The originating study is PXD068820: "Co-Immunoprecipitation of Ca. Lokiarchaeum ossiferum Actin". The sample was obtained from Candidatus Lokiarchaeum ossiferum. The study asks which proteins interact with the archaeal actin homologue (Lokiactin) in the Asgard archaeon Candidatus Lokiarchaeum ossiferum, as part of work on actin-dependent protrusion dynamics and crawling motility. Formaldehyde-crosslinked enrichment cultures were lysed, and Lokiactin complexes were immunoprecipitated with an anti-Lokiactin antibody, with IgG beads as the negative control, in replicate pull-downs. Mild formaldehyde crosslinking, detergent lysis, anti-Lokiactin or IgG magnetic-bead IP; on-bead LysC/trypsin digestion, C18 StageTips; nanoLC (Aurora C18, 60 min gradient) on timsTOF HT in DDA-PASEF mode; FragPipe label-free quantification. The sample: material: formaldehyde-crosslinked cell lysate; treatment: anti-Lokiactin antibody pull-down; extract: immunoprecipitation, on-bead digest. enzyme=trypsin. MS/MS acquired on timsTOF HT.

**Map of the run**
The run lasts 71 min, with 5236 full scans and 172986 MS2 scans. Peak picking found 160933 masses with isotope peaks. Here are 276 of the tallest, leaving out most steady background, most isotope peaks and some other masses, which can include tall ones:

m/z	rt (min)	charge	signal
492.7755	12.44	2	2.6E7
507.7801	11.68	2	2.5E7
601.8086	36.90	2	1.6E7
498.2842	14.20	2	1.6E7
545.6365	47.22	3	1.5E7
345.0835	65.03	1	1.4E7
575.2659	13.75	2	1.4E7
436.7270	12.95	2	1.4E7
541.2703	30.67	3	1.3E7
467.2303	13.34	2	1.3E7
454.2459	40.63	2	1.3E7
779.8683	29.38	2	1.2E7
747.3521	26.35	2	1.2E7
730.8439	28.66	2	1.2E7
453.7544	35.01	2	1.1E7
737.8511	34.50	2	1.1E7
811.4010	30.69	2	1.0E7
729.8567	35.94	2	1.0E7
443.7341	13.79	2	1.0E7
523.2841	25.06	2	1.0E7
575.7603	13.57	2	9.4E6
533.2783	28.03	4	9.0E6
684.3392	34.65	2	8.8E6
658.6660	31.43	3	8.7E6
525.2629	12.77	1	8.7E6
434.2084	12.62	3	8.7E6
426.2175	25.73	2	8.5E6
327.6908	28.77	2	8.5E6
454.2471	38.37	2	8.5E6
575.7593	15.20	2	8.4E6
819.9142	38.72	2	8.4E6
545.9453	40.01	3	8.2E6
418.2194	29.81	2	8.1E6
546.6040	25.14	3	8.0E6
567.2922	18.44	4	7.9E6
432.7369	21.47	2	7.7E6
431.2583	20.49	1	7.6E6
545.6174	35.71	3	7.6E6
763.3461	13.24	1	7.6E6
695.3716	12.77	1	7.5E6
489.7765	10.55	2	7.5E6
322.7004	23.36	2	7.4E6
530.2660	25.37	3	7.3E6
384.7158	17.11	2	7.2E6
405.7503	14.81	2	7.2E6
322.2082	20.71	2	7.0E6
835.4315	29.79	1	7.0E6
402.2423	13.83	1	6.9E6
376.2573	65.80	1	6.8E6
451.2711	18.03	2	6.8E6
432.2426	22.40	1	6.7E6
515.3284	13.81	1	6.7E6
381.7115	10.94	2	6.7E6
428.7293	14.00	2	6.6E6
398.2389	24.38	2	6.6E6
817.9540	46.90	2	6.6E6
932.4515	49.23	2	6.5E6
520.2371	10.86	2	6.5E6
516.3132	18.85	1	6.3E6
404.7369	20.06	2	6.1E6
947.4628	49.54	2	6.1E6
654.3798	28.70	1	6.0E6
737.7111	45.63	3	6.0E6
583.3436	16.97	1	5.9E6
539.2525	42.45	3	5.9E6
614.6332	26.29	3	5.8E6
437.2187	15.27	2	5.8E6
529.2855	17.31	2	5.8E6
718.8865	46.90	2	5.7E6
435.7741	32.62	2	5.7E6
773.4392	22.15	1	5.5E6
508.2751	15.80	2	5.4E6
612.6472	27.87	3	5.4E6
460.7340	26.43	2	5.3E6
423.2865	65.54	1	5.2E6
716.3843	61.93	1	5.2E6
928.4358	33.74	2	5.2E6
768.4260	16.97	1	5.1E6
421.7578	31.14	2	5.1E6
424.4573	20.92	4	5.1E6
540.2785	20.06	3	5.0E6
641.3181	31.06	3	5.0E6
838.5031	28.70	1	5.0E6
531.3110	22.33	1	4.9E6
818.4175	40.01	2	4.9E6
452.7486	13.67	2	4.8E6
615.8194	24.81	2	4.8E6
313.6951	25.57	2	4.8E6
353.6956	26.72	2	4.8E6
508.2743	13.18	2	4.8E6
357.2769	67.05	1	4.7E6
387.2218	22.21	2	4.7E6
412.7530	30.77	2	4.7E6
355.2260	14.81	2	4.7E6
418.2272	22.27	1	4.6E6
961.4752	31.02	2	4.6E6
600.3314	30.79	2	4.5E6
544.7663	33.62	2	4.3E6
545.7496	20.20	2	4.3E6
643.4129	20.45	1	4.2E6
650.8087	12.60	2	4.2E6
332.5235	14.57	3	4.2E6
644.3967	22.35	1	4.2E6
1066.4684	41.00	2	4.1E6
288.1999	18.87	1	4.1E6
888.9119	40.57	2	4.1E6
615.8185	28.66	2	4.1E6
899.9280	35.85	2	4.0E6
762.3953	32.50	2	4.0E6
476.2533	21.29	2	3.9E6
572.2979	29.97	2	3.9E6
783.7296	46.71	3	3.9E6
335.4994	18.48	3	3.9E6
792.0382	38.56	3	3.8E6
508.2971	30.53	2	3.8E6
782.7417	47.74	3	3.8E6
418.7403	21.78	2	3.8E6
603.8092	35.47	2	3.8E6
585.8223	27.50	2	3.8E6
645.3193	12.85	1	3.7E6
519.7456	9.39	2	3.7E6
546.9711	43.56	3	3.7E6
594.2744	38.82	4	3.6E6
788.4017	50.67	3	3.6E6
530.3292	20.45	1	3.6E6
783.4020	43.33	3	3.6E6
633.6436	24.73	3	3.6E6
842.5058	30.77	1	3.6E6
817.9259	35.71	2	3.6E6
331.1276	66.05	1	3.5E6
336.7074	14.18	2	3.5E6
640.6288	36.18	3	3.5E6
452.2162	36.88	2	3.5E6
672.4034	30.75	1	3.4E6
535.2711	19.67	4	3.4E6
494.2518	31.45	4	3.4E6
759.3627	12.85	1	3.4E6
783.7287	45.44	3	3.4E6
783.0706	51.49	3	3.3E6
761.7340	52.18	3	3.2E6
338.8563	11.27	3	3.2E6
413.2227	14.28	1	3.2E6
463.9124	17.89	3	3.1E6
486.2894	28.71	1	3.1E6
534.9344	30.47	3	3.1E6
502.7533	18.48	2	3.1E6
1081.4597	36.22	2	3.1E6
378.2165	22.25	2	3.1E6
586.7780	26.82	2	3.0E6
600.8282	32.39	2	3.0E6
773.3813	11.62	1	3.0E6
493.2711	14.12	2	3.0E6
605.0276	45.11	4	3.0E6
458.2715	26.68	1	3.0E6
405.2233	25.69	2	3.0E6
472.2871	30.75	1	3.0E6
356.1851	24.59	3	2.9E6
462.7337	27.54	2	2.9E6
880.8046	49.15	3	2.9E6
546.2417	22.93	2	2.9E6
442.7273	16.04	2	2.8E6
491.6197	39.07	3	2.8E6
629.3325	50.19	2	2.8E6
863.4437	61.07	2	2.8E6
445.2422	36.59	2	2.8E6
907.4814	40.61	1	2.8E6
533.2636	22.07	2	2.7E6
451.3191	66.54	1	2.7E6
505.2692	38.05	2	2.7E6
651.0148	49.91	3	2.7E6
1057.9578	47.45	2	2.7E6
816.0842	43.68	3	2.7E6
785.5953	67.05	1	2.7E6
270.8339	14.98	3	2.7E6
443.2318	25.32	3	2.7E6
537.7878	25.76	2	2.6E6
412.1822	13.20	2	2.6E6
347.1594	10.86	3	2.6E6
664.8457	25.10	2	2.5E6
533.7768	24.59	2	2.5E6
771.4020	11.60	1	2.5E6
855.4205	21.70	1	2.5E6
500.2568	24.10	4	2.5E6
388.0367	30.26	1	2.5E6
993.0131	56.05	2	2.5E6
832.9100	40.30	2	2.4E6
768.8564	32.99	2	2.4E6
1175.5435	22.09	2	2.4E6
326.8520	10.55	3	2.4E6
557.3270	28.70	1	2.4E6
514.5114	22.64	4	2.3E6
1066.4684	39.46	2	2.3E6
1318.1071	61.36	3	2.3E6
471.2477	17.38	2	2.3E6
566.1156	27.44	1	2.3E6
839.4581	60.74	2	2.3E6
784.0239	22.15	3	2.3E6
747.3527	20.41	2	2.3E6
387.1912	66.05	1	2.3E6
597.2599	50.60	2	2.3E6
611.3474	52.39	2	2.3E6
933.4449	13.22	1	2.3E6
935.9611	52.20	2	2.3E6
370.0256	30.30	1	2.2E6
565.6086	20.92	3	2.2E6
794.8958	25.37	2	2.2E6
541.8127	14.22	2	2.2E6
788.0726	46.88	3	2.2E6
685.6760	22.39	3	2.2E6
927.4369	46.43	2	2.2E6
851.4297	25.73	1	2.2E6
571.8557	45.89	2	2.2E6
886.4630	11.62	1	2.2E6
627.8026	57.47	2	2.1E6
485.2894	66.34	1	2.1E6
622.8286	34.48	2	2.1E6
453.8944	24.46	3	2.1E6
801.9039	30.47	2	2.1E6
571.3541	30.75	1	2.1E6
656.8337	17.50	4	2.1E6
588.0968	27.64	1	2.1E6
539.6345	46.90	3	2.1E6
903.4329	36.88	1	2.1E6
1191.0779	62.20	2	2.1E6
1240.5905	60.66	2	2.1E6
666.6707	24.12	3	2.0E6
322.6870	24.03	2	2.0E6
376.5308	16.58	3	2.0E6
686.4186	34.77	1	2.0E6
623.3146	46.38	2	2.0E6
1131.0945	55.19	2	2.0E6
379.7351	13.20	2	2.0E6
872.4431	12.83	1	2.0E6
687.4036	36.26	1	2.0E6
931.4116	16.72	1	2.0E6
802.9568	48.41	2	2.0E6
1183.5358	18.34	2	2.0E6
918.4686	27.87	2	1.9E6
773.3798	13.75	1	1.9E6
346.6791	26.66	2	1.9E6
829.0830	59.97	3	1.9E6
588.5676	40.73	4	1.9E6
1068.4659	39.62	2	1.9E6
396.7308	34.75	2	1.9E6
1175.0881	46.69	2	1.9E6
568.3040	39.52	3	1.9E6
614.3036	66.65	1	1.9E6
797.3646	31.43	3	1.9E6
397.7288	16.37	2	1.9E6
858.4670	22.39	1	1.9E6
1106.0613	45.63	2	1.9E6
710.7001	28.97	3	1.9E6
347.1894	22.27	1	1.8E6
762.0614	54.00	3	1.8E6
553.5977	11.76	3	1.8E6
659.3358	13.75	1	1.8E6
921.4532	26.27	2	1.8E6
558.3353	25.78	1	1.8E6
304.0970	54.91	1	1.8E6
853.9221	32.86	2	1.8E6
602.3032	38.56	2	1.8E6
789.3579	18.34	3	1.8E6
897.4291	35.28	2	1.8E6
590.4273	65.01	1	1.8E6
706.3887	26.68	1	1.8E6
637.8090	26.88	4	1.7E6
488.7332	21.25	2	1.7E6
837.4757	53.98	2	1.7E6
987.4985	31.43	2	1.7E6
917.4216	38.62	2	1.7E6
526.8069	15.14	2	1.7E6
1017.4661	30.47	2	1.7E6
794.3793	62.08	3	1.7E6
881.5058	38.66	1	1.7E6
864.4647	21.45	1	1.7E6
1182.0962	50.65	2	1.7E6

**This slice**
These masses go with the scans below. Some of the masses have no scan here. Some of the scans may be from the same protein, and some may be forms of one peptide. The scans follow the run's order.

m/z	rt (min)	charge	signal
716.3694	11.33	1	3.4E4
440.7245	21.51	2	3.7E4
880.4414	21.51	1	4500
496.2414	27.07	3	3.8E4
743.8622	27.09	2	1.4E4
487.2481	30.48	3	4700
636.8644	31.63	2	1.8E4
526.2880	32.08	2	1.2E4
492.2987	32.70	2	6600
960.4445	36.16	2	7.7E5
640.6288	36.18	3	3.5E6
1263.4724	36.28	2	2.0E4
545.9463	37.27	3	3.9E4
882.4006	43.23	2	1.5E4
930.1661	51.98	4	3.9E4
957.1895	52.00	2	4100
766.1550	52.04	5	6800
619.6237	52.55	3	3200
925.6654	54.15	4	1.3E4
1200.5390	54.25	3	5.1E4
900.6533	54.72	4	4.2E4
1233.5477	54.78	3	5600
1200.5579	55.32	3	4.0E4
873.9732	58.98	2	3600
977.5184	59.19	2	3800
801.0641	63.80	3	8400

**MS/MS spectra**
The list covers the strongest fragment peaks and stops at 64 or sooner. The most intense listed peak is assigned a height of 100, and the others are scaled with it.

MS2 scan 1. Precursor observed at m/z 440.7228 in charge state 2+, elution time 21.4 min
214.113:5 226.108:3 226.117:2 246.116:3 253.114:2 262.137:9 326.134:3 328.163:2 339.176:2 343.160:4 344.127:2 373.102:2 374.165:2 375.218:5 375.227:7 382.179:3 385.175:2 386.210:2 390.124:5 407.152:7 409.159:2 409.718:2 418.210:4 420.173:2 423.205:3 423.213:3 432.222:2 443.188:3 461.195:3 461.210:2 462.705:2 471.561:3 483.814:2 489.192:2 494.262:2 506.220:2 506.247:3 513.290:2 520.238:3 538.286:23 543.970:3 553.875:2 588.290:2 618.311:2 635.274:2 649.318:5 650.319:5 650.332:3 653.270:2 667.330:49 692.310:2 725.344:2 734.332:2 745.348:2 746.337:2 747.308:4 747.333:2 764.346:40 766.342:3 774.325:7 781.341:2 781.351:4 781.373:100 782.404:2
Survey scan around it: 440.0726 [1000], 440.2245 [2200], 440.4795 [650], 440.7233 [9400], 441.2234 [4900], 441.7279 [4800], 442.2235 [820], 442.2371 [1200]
Interpretation: VNEYLDK (almost certain, 99%)
From: Uncharacterized protein (NEF87_001187, A0ABY6HR78)
Marked peaks: 262.137 y2 | 375.227 y3 | 538.286 y4 | 667.330 y5 | 781.373 y6 | 343.160 b3 | 506.220 b4 | 734.332 b6 | 649.318 y5-H2O | 764.346 y6-NH3 | 382.179 y6-H2O++ | 326.134 b3-NH3 | 489.192 b4-NH3 | 407.152 int(NEY) | 520.238 int(NEYL)

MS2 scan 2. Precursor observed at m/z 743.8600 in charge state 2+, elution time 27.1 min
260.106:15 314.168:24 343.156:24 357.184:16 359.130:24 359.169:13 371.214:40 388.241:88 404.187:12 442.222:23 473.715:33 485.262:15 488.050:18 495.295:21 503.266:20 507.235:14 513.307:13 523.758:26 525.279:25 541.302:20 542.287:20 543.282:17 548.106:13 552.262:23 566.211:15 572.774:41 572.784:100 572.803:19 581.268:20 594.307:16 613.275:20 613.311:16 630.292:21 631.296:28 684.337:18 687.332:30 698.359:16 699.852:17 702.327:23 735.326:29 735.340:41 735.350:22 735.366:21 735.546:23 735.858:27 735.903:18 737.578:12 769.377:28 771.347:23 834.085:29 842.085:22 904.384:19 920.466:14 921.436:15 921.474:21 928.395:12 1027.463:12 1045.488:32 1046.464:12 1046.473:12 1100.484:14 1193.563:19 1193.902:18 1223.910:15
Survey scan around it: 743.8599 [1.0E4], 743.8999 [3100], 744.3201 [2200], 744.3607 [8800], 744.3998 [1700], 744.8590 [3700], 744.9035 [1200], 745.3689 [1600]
Interpretation: NIDVVC[+57.0215]PEGDGRR (almost certain, 99%)
From: Protease 1 (P15636, Achromobacter lyticus), a common contaminant
Marked peaks: 388.241 y3 | 503.266 y4 | 473.715 y8++ | 1045.488 y9 | 572.784 y10++ | 630.292 y11++ | 343.156 b3 | 442.222 b4 | 541.302 b5 | 371.214 y3-NH3 | 485.262 y4-H2O | 542.287 y5-H2O | 928.395 y8-H2O | 1027.463 y9-H2O | 735.340 prec-NH3++ | 314.168 int(DVV)

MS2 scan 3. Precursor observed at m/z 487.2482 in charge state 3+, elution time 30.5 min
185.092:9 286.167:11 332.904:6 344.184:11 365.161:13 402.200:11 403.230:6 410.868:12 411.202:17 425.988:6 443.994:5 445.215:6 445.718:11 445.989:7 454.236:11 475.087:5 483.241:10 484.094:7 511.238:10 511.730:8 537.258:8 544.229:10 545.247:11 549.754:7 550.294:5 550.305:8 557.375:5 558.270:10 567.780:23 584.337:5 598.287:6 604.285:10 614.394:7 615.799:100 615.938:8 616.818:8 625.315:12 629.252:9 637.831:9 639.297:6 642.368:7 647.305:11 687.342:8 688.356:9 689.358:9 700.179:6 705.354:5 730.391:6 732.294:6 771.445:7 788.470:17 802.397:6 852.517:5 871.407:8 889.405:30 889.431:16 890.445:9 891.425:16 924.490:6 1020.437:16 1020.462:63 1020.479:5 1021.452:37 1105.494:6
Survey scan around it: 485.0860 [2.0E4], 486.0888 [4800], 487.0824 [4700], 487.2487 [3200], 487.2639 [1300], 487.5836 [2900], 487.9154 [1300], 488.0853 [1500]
Interpretation: TKPIMSDHFIDR (almost certain, 99%)
From: LL-diaminopimelate aminotransferase (NEF87_000606, A0ABY6HLD2)
Marked peaks: 403.230 y3 | 550.294 y4 | 344.184 y5++ | 802.397 y6 | 889.405 y7 | 445.215 y7++ | 1020.462 y8 | 615.799 y10++ | 410.868 y10+++ | 286.167 b5++ | 871.407 y7-H2O | 558.270 y9-H2O++ | 411.202 y10+++ isotope

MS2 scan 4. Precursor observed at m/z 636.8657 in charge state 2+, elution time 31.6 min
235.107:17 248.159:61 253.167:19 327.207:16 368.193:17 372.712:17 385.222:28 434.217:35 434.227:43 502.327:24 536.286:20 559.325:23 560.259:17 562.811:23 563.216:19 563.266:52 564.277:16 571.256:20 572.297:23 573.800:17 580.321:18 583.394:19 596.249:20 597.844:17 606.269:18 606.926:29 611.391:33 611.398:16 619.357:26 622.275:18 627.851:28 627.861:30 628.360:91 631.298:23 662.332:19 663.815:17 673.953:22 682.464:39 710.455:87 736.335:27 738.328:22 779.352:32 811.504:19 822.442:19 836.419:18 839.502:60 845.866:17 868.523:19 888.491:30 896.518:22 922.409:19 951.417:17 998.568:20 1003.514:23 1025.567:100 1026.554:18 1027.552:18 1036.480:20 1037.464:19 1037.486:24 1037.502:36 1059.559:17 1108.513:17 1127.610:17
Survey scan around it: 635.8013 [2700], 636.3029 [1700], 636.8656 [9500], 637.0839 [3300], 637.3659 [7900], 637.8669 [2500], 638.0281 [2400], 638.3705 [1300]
Interpretation: IRDLLVEGETK (almost certain, 99%)
From: Uncharacterized protein (NEF87_001187, A0ABY6HR78)
Marked peaks: 248.159 y2 | 434.227 y4 | 563.266 y5 | 662.332 y6 | 888.491 y8 | 1003.514 y9 | 580.321 y10++ | 385.222 b3 | 611.391 b5 | 710.455 b6 | 839.502 b7 | 896.518 b8 | 1025.567 b9 | 253.167 b2-NH3 | 368.193 b3-NH3 | 583.394 a5 | 682.464 a6 | 811.504 a7 | 868.523 a8 | 627.861 prec-H2O++ | 628.360 prec-NH3++

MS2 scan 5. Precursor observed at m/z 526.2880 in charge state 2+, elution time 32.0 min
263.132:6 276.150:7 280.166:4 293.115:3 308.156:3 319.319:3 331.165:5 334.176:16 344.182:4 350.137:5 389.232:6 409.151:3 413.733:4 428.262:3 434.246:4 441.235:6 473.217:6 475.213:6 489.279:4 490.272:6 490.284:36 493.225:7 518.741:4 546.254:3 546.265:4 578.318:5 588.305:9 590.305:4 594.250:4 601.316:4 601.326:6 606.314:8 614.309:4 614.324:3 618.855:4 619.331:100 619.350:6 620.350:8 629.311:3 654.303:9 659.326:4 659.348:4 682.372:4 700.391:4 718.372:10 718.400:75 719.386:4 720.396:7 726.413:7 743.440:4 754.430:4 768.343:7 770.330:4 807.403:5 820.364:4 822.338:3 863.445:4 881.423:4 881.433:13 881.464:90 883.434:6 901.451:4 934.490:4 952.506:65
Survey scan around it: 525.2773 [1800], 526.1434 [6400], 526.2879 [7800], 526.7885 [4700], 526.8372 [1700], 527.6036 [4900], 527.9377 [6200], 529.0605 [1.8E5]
Interpretation: VAYVETLEK (almost certain, 99%)
From: LL-diaminopimelate aminotransferase (NEF87_000606, A0ABY6HLD2)
Marked peaks: 490.284 y4 | 619.331 y5 | 718.400 y6 | 881.464 y7 | 441.235 y7++ | 952.506 y8 | 334.176 b3 | 601.316 y5-H2O | 700.391 y6-H2O | 863.445 y7-H2O | 934.490 y8-H2O | 344.182 int(ETL)

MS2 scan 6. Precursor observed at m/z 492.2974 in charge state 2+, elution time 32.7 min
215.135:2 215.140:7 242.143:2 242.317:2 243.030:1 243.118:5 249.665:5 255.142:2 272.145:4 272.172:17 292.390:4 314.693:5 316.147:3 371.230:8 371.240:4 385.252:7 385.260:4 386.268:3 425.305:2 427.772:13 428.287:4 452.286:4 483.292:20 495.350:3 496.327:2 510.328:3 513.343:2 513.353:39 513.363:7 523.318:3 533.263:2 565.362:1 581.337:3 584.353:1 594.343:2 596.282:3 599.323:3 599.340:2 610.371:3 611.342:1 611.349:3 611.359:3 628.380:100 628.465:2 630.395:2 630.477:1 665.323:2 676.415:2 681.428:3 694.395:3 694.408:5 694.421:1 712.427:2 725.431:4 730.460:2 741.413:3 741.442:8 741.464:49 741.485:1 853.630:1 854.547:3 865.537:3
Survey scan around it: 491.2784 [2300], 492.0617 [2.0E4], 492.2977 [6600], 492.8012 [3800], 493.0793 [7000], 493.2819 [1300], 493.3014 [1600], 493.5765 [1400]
Interpretation: ELIDKLPR (almost certain, 99%)
From: Uncharacterized protein (NEF87_001187, A0ABY6HR78)
Marked peaks: 272.172 y2 | 385.260 y3 | 513.353 y4 | 628.380 y5 | 314.693 y5++ | 741.464 y6 | 854.547 y7 | 427.772 y7++ | 599.340 b5 | 712.427 b6 | 255.142 y2-NH3 | 496.327 y4-NH3 | 610.371 y5-H2O | 611.349 y5-NH3 | 581.337 b5-H2O | 694.408 b6-H2O | 215.140 a2 | 483.292 prec-H2O++

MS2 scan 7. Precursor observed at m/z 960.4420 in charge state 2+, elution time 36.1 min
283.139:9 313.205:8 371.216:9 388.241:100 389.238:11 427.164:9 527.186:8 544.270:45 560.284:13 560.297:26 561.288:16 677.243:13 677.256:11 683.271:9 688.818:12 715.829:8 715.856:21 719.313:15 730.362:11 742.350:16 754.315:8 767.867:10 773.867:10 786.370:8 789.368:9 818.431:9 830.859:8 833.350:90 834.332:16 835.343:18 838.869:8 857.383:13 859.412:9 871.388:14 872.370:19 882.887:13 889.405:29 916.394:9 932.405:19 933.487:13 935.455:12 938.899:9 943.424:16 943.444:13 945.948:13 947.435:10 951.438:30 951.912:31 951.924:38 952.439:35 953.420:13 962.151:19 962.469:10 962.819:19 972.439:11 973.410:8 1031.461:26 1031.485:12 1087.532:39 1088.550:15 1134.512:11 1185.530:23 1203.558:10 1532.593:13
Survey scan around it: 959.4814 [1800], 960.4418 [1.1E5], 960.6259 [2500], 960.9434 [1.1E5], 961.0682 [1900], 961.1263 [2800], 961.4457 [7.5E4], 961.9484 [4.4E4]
Interpretation: GVSGSCNIDVVCPEGDGRR (highly likely, 90%)
From: Protease 1 (P15636, Achromobacter lyticus), a common contaminant
Marked peaks: 388.241 y3 | 560.284 y5 | 786.370 y7 | 889.405 y8 | 1087.532 y10 | 544.270 y10++ | 838.869 y16++ | 833.350 b9 | 932.405 b10 | 1031.485 b11 | 1134.512 b12 | 371.216 y3-NH3 | 871.388 y8-H2O | 872.370 y8-NH3 | 1185.530 y11-NH3 | 283.139 b4-H2O | 951.438 prec-H2O++ | 951.924 prec-NH3++

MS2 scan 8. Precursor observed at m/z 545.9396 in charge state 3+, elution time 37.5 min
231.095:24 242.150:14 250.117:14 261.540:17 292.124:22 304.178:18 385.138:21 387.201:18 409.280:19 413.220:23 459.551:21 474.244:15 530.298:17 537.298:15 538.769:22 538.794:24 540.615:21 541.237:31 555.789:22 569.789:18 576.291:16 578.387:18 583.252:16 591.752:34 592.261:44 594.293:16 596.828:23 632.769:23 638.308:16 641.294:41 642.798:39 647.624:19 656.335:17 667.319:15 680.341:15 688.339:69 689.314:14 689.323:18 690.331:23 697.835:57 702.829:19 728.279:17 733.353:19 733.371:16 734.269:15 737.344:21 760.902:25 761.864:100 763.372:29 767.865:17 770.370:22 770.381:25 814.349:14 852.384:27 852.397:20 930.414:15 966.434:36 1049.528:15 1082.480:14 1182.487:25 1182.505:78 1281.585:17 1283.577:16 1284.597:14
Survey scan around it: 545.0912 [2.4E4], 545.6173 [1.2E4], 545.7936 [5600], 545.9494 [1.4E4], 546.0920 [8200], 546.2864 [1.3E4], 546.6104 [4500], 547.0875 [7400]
Interpretation: IGALVTDNYEFHEK (almost certain, 99%)
From: LL-diaminopimelate aminotransferase (NEF87_000606, A0ABY6HLD2)
Marked peaks: 413.220 y3 | 689.323 y5 | 852.384 y6 | 966.434 y7 | 541.237 y8++ | 1182.505 y9 | 591.752 y9++ | 1281.585 y10 | 641.294 y10++ | 697.835 y11++ | 733.353 y12++ | 761.864 y13++ | 242.150 b3 | 583.252 y9-NH3++ | 632.769 y10-NH3++

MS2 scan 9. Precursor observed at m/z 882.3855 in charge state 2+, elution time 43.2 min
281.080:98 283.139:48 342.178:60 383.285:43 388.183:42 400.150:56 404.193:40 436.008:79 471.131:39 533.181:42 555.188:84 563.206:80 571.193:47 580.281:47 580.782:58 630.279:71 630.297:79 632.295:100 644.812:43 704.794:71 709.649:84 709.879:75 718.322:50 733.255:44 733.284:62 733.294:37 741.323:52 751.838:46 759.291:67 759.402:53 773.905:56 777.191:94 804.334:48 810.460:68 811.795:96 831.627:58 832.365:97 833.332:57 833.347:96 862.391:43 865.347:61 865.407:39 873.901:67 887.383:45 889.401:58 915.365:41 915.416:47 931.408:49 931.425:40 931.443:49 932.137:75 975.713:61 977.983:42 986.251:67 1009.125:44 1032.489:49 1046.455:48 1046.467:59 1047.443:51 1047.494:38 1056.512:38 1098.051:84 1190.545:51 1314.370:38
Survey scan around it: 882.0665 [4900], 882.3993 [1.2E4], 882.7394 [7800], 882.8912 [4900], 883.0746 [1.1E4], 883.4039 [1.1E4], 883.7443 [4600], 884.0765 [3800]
Against scan 7, the neutral mass is about 156.11 Da lighter. Shared peaks include that scan's b9. Moved by the same mass: that scan's y8 to 733.294 (y7 here), y10 to 931.425 (y9 here).
Interpretation: GVSGSCNIDVVCPEGDGR (almost certain, 99%)
From: Protease 1 (P15636, Achromobacter lyticus), a common contaminant
Marked peaks: 404.193 y4 | 630.279 y6 | 733.294 y7 | 832.365 y8 | 931.425 y9 | 1046.455 y10 | 580.281 y11++ | 804.334 y16++ | 388.183 b5 | 718.322 b8 | 833.347 b9 | 283.139 b4-H2O | 580.782 y11++ isotope

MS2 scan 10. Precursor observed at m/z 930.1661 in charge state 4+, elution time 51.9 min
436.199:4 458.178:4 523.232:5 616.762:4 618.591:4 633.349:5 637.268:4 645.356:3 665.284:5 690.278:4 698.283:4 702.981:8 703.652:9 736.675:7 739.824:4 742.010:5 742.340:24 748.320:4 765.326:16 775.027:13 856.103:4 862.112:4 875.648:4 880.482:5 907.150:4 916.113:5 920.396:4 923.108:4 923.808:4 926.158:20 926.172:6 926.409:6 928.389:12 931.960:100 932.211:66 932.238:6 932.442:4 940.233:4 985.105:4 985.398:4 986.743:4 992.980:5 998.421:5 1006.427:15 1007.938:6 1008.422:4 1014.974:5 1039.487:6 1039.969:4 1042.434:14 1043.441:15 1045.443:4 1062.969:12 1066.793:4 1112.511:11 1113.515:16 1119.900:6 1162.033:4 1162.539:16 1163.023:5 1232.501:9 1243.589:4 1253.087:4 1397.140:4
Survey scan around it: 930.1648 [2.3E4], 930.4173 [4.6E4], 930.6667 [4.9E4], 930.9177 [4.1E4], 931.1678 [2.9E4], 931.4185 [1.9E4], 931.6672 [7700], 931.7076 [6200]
Interpretation: M[+15.9949]YFLTAHHC[+57.0215]GMGTASTAASIVVYW[+3.9949]NYQNSTC[+57.0215]R (less likely, 30%); alternatively MYFLTAHHC[+57.0215]GM[+15.9949]GTASTAASIVVYW[+3.9949]NYQNSTC[+57.0215]R (less likely, 5%); alternatively other (more likely than not, 65%)
Positional isomers that this scan does not fully resolve.
From: Protease 1 (P15636, Achromobacter lyticus), a common contaminant, if the peptide is right
Marked peaks under the best match: 436.199 y3 | 523.232 y4 | 637.268 y5 | 765.326 y6 | 928.389 y7 | 1042.434 y8 | 1232.501 y9 | 616.762 y9++ | 698.283 y10++ | 458.178 b3 | 618.591 b17+++ | 1006.427 b19++ | 1062.969 b20++ | 1112.511 b21++ | 742.010 b21+++ | 1162.033 b22++ | 775.027 b22+++ | 1243.589 b23++ | 985.105 b26+++ | 1043.441 y8 isotope

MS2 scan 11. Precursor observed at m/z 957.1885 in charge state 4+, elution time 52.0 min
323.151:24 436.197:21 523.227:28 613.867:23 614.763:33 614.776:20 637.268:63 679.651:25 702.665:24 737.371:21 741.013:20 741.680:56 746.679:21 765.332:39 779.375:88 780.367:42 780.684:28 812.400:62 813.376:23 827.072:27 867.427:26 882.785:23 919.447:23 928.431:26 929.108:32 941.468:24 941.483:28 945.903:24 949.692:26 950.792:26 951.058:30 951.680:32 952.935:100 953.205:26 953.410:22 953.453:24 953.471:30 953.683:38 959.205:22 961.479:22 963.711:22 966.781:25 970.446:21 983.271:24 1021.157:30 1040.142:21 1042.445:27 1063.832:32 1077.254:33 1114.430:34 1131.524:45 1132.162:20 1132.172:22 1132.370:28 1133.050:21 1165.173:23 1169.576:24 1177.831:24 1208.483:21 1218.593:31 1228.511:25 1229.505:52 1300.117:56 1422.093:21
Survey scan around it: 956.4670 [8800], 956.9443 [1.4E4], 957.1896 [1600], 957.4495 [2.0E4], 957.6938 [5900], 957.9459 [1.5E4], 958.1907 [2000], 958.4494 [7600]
Interpretation: KMYFLTAHHC[+57.0215]GMGTASTAASIVVYWNYQNSTC[+57.0215]R (highly likely, 90%)
From: Protease 1 (P15636, Achromobacter lyticus), a common contaminant
Marked peaks: 436.197 y3 | 523.227 y4 | 637.268 y5 | 765.332 y6 | 1042.445 y8 | 1228.511 y9 | 614.763 y9++ | 679.651 b19+++ | 779.375 b22+++ | 812.400 b23+++ | 966.781 b26+++ | 1021.157 b27+++ | 1063.832 b28+++ | 952.935 prec-NH3++++

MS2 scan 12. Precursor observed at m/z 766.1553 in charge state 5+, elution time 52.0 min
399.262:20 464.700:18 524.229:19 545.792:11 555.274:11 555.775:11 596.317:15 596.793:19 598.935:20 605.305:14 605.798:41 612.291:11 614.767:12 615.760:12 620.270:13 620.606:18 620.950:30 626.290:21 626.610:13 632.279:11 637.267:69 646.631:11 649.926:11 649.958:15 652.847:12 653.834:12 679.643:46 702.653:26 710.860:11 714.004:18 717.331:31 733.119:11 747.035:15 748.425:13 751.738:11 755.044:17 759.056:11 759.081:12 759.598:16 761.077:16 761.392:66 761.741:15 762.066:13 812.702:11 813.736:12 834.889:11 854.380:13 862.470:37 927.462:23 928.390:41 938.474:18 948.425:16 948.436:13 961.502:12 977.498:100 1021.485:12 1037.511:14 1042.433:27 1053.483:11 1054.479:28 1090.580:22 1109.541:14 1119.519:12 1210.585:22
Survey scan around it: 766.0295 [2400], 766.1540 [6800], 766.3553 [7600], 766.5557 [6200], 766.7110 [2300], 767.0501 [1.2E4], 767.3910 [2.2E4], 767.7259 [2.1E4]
Interpretation: unknown

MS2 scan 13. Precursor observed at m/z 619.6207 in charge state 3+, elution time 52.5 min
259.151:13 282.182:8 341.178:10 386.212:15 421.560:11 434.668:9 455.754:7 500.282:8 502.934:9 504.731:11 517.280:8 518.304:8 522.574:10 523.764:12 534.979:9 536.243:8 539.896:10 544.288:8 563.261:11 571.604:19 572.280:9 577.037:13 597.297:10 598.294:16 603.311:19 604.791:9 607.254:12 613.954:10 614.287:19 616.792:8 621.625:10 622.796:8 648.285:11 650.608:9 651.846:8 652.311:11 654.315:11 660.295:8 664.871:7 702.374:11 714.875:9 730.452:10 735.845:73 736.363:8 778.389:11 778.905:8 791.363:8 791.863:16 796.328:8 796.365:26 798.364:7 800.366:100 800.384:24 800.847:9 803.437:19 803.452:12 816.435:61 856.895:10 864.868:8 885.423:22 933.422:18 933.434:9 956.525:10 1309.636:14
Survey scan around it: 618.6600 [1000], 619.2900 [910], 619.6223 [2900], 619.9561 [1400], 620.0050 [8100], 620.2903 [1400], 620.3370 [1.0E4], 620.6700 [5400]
Interpretation: SGIEYNFLHFDC[+57.0215]NLK (almost certain, 99%)
From: Uncharacterized protein (NEF87_002777, A0ABY6HVV3)
Marked peaks: 796.365 y6 | 933.422 y7 | 523.764 y8++ | 597.297 y9++ | 654.315 y10++ | 735.845 y11++ | 800.366 y12++ | 856.895 y13++ | 571.604 y13+++ | 885.423 y14++ | 604.791 b10++ | 791.363 y12-H2O++ | 791.863 y12-NH3++ | 613.954 prec-NH3+++ | 614.287 prec-NH3+++ isotope

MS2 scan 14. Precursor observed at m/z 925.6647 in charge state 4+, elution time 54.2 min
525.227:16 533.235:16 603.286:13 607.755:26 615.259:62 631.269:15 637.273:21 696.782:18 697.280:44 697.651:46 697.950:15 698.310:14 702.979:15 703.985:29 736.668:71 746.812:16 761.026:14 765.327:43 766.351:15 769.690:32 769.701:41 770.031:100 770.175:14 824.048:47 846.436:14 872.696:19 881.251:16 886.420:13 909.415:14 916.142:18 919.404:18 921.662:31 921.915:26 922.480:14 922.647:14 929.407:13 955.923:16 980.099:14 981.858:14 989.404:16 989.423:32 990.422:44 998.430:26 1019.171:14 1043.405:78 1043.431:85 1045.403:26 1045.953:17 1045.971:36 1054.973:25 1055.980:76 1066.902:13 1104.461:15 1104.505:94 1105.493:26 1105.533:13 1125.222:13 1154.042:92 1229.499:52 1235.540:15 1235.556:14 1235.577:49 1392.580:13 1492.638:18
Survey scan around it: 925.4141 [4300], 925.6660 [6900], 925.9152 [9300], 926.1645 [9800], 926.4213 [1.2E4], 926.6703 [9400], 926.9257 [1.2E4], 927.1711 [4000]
Interpretation: MYFLTAHHC[+57.0215]GMGTASTAASIVVYWN[+0.9840]YQNSTC[+57.0215]R isolated at M+1 (more likely than not, 70%); alternatively other (less likely, 30%)
From: Protease 1 (P15636, Achromobacter lyticus), a common contaminant, if the peptide is right
Marked peaks: 637.273 y5 | 765.327 y6 | 1043.431 y8 | 1229.499 y9 | 615.259 y9++ | 1392.580 y10 | 696.782 y10++ | 919.404 b17++ | 998.430 b19++ | 1054.973 b20++ | 1104.505 b21++ | 736.668 b21+++ | 1154.042 b22++ | 769.701 b22+++ | 1235.577 b23++ | 824.048 b23+++ | 989.423 b19-H2O++ | 1045.971 b20-H2O++ | 697.280 y10++ isotope | 770.031 b22+++ isotope

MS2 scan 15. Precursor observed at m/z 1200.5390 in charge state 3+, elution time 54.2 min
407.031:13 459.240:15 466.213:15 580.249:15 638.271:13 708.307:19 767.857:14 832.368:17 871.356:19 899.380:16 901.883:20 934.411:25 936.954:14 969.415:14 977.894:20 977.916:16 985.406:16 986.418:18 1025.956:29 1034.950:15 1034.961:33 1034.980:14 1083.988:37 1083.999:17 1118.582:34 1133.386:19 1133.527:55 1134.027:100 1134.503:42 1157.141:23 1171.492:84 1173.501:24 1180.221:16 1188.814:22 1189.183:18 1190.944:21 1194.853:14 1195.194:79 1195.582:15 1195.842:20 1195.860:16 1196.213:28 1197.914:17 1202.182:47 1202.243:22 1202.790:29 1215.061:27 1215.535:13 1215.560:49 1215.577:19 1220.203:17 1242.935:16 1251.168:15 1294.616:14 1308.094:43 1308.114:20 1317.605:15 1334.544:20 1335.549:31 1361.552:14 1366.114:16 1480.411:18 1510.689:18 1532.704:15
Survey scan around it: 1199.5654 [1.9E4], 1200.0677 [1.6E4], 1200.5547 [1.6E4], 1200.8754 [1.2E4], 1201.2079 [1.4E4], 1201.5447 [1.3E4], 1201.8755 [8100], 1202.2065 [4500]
Interpretation: MYFLTAHHCGM[+15.9949]GTASTAASIVVYWNYQNSTCR (about even, 60%); alternatively M[+15.9949]YFLTAHHCGMGTASTAASIVVYWNYQNSTCR (less likely, 15%); alternatively MYFLTAH[+15.9949]HCGMGTASTAASIVVYWNYQNSTCR (less likely, 5%); alternatively MYFLTAHH[+15.9949]CGMGTASTAASIVVYWNYQNSTCR (less likely, 5%)
Positional isomers that this scan does not fully resolve.
From: Protease 1 (P15636, Achromobacter lyticus), a common contaminant
Marked peaks under the best match: 466.213 y4 | 580.249 y5 | 708.307 y6 | 871.356 y7 | 985.406 y8 | 1171.492 y9 | 1334.544 y10 | 1532.704 y12 | 934.411 b18++ | 977.916 b19++ | 1083.988 b21++ | 1133.527 b22++ | 1215.061 b23++ | 1308.094 b24++ | 1510.689 b27++ | 1194.853 prec-NH3+++ | 986.418 y8 isotope | 1134.027 b22++ isotope | 1215.560 b23++ isotope | 1335.549 y10 isotope

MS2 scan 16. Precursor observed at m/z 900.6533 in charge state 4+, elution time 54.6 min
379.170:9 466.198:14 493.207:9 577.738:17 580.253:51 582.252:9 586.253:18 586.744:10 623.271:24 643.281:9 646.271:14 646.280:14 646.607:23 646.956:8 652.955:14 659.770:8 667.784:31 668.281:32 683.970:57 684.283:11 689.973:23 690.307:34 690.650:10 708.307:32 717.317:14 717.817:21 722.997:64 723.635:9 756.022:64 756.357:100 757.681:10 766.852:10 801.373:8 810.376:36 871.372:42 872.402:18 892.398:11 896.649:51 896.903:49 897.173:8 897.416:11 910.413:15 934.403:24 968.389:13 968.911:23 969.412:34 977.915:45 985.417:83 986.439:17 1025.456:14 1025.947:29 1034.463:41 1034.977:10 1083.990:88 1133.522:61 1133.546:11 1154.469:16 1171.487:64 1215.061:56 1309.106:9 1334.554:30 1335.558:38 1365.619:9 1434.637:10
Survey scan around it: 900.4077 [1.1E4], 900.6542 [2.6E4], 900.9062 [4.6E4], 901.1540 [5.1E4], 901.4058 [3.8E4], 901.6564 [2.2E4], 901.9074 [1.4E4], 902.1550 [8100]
Interpretation: MYFLTAHHCGM[+15.9949]GTASTAASIVVYWNYQNSTCR (more likely than not, 70%); alternatively M[+15.9949]YFLTAHHCGMGTASTAASIVVYWNYQNSTCR (less likely, 10%); alternatively MYFLTAH[+15.9949]HCGMGTASTAASIVVYWNYQNSTCR (less likely, 5%); alternatively MYFLTAHH[+15.9949]CGMGTASTAASIVVYWNYQNSTCR (less likely, 5%)
Positional isomers that this scan does not fully resolve.
From: Protease 1 (P15636, Achromobacter lyticus), a common contaminant
Marked peaks under the best match: 379.170 y3 | 580.253 y5 | 708.307 y6 | 871.372 y7 | 985.417 y8 | 493.207 y8++ | 1171.487 y9 | 586.253 y9++ | 1334.554 y10 | 667.784 y10++ | 717.317 y11++ | 766.852 y12++ | 934.403 b18++ | 623.271 b18+++ | 977.915 b19++ | 1034.463 b20++ | 689.973 b20+++ | 1083.990 b21++ | 722.997 b21+++ | 1133.522 b22++ | 756.022 b22+++ | 1215.061 b23++ | 810.376 b23+++ | 872.402 b24+++ | 910.413 b25+++ | 690.307 y6-H2O | 968.389 y8-NH3 | 1154.469 y9-NH3 | 577.738 y9-NH3++ | 968.911 b19-H2O++ | 1025.456 b20-H2O++ | 668.281 y10++ isotope | 717.817 y11++ isotope | 756.357 b22+++ isotope | 969.412 b19-H2O++ isotope | 1335.558 y10 isotope

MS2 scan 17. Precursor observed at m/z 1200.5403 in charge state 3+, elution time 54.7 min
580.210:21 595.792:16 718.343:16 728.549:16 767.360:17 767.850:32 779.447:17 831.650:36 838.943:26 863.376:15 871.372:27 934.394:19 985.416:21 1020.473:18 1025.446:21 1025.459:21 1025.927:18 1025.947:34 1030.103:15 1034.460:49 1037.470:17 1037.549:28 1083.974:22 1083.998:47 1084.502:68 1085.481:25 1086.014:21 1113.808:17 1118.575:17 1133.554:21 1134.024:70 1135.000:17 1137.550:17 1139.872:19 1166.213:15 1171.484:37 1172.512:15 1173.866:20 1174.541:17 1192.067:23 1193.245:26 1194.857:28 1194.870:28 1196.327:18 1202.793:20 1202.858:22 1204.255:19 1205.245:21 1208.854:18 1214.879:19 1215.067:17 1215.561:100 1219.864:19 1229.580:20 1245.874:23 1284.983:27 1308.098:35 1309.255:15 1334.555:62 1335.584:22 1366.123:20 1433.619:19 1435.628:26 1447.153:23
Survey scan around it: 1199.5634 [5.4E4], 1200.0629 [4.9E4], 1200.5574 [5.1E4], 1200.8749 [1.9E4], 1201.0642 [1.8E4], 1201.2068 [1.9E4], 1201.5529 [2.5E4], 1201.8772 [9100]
Interpretation: MYFLTAHHCGM[+15.9949]GTASTAASIVVYWNYQNSTCR (about even, 60%); alternatively M[+15.9949]YFLTAHHCGMGTASTAASIVVYWNYQNSTCR (less likely, 20%); alternatively MYFLTAH[+15.9949]HCGMGTASTAASIVVYWNYQNSTCR (less likely, 5%); alternatively MYFLTAHH[+15.9949]CGMGTASTAASIVVYWNYQNSTCR (less likely, 5%)
Positional isomers that this scan does not fully resolve.
From: Protease 1 (P15636, Achromobacter lyticus), a common contaminant
Marked peaks under the best match: 871.372 y7 | 985.416 y8 | 1171.484 y9 | 1334.555 y10 | 1433.619 y11 | 863.376 b16++ | 934.394 b18++ | 1034.460 b20++ | 1083.998 b21++ | 1215.067 b23++ | 1308.098 b24++ | 1137.550 y21-H2O++ | 1025.459 b20-H2O++ | 1194.857 prec-NH3+++ | 1084.502 b21++ isotope

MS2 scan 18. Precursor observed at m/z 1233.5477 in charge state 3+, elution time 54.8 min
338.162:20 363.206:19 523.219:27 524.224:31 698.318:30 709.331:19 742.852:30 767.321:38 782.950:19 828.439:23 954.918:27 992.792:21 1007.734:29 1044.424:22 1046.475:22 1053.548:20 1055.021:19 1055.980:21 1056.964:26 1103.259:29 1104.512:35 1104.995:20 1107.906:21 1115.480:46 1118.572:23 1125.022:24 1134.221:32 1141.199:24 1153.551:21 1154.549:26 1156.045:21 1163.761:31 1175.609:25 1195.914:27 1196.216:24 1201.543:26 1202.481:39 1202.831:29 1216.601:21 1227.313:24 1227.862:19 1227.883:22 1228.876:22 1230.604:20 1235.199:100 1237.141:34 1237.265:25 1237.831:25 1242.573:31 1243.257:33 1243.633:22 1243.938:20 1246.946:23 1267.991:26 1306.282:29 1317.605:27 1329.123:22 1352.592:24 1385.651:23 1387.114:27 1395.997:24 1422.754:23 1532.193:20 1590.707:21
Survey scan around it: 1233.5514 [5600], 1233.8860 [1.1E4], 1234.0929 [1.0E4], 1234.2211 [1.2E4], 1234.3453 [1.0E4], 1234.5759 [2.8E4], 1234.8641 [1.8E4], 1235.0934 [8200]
Interpretation: MYFLTAHHC[+57.0215]GMGTASTAASIVVYWNYQN[+0.9840]STC[+57.0215]R (less likely, 20%); alternatively MYFLTAHHC[+57.0215]GMGTASTAASIVVYWNYQ[+0.9840]NSTC[+57.0215]R (less likely, 20%); alternatively MYFLTAHHC[+57.0215]GMGTASTAASIVVYWN[+0.9840]YQNSTC[+57.0215]R (less likely, 10%); alternatively other (about even, 50%)
Positional isomers that this scan does not fully resolve.
From: Protease 1 (P15636, Achromobacter lyticus), a common contaminant, if the peptide is right
Marked peaks under the best match: 1590.707 y12 | 954.918 b18++ | 1104.512 b21++ | 1385.651 b25++ | 1227.883 prec-NH3+++

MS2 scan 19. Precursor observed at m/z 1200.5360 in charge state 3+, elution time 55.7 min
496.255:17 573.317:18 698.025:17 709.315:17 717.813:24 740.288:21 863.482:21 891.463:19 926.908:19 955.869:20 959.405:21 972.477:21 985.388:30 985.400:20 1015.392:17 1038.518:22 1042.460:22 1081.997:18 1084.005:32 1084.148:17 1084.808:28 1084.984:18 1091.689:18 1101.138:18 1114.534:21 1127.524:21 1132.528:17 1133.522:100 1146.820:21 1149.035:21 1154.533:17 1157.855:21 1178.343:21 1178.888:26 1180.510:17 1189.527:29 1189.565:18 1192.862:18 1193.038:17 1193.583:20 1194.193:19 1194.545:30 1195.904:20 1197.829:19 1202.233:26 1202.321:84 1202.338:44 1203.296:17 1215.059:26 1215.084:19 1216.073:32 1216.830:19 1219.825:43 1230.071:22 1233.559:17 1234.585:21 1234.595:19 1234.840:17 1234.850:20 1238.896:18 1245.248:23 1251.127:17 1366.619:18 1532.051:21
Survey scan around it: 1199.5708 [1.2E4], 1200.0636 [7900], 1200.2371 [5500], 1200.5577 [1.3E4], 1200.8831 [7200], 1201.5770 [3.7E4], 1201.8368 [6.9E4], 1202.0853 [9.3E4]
Interpretation: MYFLTAHHCGM[+15.9949]GTASTAASIVVYWNYQNSTCR (less likely, 25%); alternatively M[+15.9949]YFLTAHHCGMGTASTAASIVVYWNYQNSTCR (less likely, 10%); alternatively other (more likely than not, 65%)
Positional isomers that this scan does not fully resolve.
From: Protease 1 (P15636, Achromobacter lyticus), a common contaminant, if the peptide is right
Marked peaks under the best match: 985.400 y8 | 1084.005 b21++ | 1133.522 b22++ | 1215.059 b23++ | 1194.545 prec-H2O+++

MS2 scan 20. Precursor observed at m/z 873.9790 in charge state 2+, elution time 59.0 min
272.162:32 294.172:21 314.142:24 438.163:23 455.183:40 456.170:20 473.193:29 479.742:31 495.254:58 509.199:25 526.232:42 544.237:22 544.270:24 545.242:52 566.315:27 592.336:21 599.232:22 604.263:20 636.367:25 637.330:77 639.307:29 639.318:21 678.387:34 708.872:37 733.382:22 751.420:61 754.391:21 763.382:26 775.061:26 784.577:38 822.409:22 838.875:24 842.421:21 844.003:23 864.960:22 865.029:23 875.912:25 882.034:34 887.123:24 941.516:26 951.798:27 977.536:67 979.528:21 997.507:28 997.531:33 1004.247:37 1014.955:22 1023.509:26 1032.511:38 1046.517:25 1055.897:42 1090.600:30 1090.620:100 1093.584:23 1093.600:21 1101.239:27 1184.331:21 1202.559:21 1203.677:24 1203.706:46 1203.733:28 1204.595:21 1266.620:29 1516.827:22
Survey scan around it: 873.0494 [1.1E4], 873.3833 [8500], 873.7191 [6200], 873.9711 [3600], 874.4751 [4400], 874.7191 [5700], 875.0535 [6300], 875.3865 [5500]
Interpretation: ETNQAILNIIAASNFK (almost certain, 99%)
From: LL-diaminopimelate aminotransferase (NEF87_000606, A0ABY6HLD2)
Marked peaks: 495.254 y4 | 637.330 y6 | 977.536 y9 | 1090.620 y10 | 1203.706 y11 | 1516.827 y14 | 473.193 b4 | 544.237 b5 | 997.531 b9 | 733.382 y7-NH3 | 455.183 b4-H2O | 456.170 b4-NH3 | 526.232 b5-H2O | 639.307 b6-H2O | 979.528 b9-H2O | 1093.584 b10-NH3 | 864.960 prec-H2O++ | 314.142 int(NQA)

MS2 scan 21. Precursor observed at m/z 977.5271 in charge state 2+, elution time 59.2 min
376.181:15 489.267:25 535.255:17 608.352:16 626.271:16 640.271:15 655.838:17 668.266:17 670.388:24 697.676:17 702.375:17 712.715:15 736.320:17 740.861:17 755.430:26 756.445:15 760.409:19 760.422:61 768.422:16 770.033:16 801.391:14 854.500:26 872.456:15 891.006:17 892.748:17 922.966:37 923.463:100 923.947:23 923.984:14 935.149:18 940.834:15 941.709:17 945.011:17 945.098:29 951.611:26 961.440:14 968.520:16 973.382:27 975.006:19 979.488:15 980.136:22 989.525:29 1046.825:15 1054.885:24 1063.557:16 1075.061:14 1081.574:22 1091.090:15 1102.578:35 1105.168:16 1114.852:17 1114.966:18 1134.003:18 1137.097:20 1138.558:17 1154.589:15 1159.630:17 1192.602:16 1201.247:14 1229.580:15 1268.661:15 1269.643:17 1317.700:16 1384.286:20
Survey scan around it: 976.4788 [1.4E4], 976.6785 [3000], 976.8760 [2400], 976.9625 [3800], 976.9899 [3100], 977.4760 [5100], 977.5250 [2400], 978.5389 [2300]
Interpretation: LFDIFGTGITQPQSSITK isolated at M+1 (more likely than not, 80%); alternatively other (less likely, 20%)
From: Uncharacterized protein (NEF87_002777, A0ABY6HVV3), if the peptide is right
Marked peaks: 760.422 y7 | 989.525 y9 | 1159.630 y11 | 1317.700 y13 | 376.181 b3 | 489.267 b4 | 968.520 prec-NH3++

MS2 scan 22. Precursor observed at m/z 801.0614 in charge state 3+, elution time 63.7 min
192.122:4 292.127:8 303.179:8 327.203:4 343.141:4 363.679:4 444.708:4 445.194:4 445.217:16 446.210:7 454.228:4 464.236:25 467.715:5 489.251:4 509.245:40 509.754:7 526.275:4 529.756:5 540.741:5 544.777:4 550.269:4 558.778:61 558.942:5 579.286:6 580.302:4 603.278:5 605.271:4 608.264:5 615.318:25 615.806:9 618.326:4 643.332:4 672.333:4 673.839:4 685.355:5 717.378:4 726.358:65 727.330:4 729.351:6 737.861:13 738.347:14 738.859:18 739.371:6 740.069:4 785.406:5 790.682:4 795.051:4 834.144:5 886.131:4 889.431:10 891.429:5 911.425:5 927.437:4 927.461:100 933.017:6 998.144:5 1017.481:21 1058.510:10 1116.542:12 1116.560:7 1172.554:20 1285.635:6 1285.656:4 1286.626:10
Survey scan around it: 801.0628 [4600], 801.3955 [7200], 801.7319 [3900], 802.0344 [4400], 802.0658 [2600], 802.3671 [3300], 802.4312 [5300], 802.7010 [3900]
Interpretation: unassigned

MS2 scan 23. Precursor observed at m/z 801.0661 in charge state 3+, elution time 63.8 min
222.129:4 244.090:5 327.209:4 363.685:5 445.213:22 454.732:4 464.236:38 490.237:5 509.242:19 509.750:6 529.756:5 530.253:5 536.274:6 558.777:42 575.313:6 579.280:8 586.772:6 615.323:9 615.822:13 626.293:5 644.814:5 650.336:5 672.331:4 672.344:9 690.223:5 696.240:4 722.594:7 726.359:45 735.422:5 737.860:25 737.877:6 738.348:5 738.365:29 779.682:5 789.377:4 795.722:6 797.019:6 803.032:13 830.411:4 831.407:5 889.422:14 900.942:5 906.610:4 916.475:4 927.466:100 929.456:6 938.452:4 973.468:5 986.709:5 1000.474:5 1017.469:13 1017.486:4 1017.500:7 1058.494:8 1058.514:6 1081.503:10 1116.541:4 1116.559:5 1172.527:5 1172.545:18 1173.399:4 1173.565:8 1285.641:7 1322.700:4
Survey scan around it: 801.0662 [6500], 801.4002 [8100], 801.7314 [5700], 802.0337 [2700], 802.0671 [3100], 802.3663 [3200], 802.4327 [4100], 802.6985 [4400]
Interpretation: unidentified

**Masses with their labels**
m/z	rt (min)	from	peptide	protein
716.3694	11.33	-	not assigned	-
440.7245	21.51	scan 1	VNEYLDK	Uncharacterized protein (A0ABY6HR78)
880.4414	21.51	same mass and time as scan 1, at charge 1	VNEYLDK	Uncharacterized protein (A0ABY6HR78)
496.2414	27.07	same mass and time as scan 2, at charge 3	NIDVVC[+57.0215]PEGDGRR	Protease 1 (P15636) of Achromobacter lyticus, a contaminant
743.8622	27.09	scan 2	NIDVVC[+57.0215]PEGDGRR	Protease 1 (P15636) of Achromobacter lyticus, a contaminant
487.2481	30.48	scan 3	TKPIMSDHFIDR	LL-diaminopimelate aminotransferase (A0ABY6HLD2)
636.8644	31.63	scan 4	IRDLLVEGETK	Uncharacterized protein (A0ABY6HR78)
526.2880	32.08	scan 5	VAYVETLEK	LL-diaminopimelate aminotransferase (A0ABY6HLD2)
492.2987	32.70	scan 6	ELIDKLPR	Uncharacterized protein (A0ABY6HR78)
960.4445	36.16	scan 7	GVSGSCNIDVVCPEGDGRR	Protease 1 (P15636) of Achromobacter lyticus, a contaminant
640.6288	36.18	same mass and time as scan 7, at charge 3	GVSGSCNIDVVCPEGDGRR	Protease 1 (P15636) of Achromobacter lyticus, a contaminant
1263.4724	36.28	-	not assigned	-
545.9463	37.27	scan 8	IGALVTDNYEFHEK	LL-diaminopimelate aminotransferase (A0ABY6HLD2)
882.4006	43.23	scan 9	GVSGSCNIDVVCPEGDGR	Protease 1 (P15636) of Achromobacter lyticus, a contaminant
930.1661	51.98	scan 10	M[+15.9949]YFLTAHHC[+57.0215]GMGTASTAASIVVYW[+3.9949]NYQNSTC[+57.0215]R (only a guess)	Protease 1 (P15636) of Achromobacter lyticus, a contaminant, if the peptide is right
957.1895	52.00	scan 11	KMYFLTAHHC[+57.0215]GMGTASTAASIVVYWNYQNSTC[+57.0215]R	Protease 1 (P15636) of Achromobacter lyticus, a contaminant
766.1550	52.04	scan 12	not assigned	-
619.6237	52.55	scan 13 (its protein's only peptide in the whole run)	SGIEYNFLHFDC[+57.0215]NLK	Uncharacterized protein (A0ABY6HVV3) (rests on one peptide)
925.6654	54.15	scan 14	MYFLTAHHC[+57.0215]GMGTASTAASIVVYWN[+0.9840]YQNSTC[+57.0215]R isolated at M+1 (uncertain)	Protease 1 (P15636) of Achromobacter lyticus, a contaminant, if the peptide is right
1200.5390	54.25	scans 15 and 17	MYFLTAHHCGM[+15.9949]GTASTAASIVVYWNYQNSTCR (site uncertain)	Protease 1 (P15636) of Achromobacter lyticus, a contaminant
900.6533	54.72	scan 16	MYFLTAHHCGM[+15.9949]GTASTAASIVVYWNYQNSTCR (site uncertain)	Protease 1 (P15636) of Achromobacter lyticus, a contaminant
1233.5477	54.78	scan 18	MYFLTAHHC[+57.0215]GMGTASTAASIVVYWNYQN[+0.9840]STC[+57.0215]R (only a guess)	Protease 1 (P15636) of Achromobacter lyticus, a contaminant, if the peptide is right
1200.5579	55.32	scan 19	MYFLTAHHCGM[+15.9949]GTASTAASIVVYWNYQNSTCR (only a guess)	Protease 1 (P15636) of Achromobacter lyticus, a contaminant, if the peptide is right
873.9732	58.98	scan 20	ETNQAILNIIAASNFK	LL-diaminopimelate aminotransferase (A0ABY6HLD2)
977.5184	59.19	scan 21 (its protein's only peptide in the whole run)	LFDIFGTGITQPQSSITK isolated at M+1 (uncertain)	Uncharacterized protein (A0ABY6HVV3), if the peptide is right (rests on one peptide)
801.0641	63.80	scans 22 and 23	not assigned	-

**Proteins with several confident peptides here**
- Scans 1, 4 and 6: 3 peptides of Uncharacterized protein (NEF87_001187, A0ABY6HR78). These scans cover residues 25-35, 46-52 and 60-67 of its 88 residues.
- Scans 2, 7, 9, 11, 15, 16 and 17: 5 peptides of Protease 1 (P15636, Achromobacter lyticus), a common contaminant. These scans cover residues 206-224 and 254-286 of its 653 residues. Scans 10, 14, 18 and 19 may belong here too.
- Scans 3, 5, 8 and 20: 4 peptides of LL-diaminopimelate aminotransferase (NEF87_000606, A0ABY6HLD2). These scans cover residues 13-24, 90-105, 276-289 and 420-428 of its 448 residues.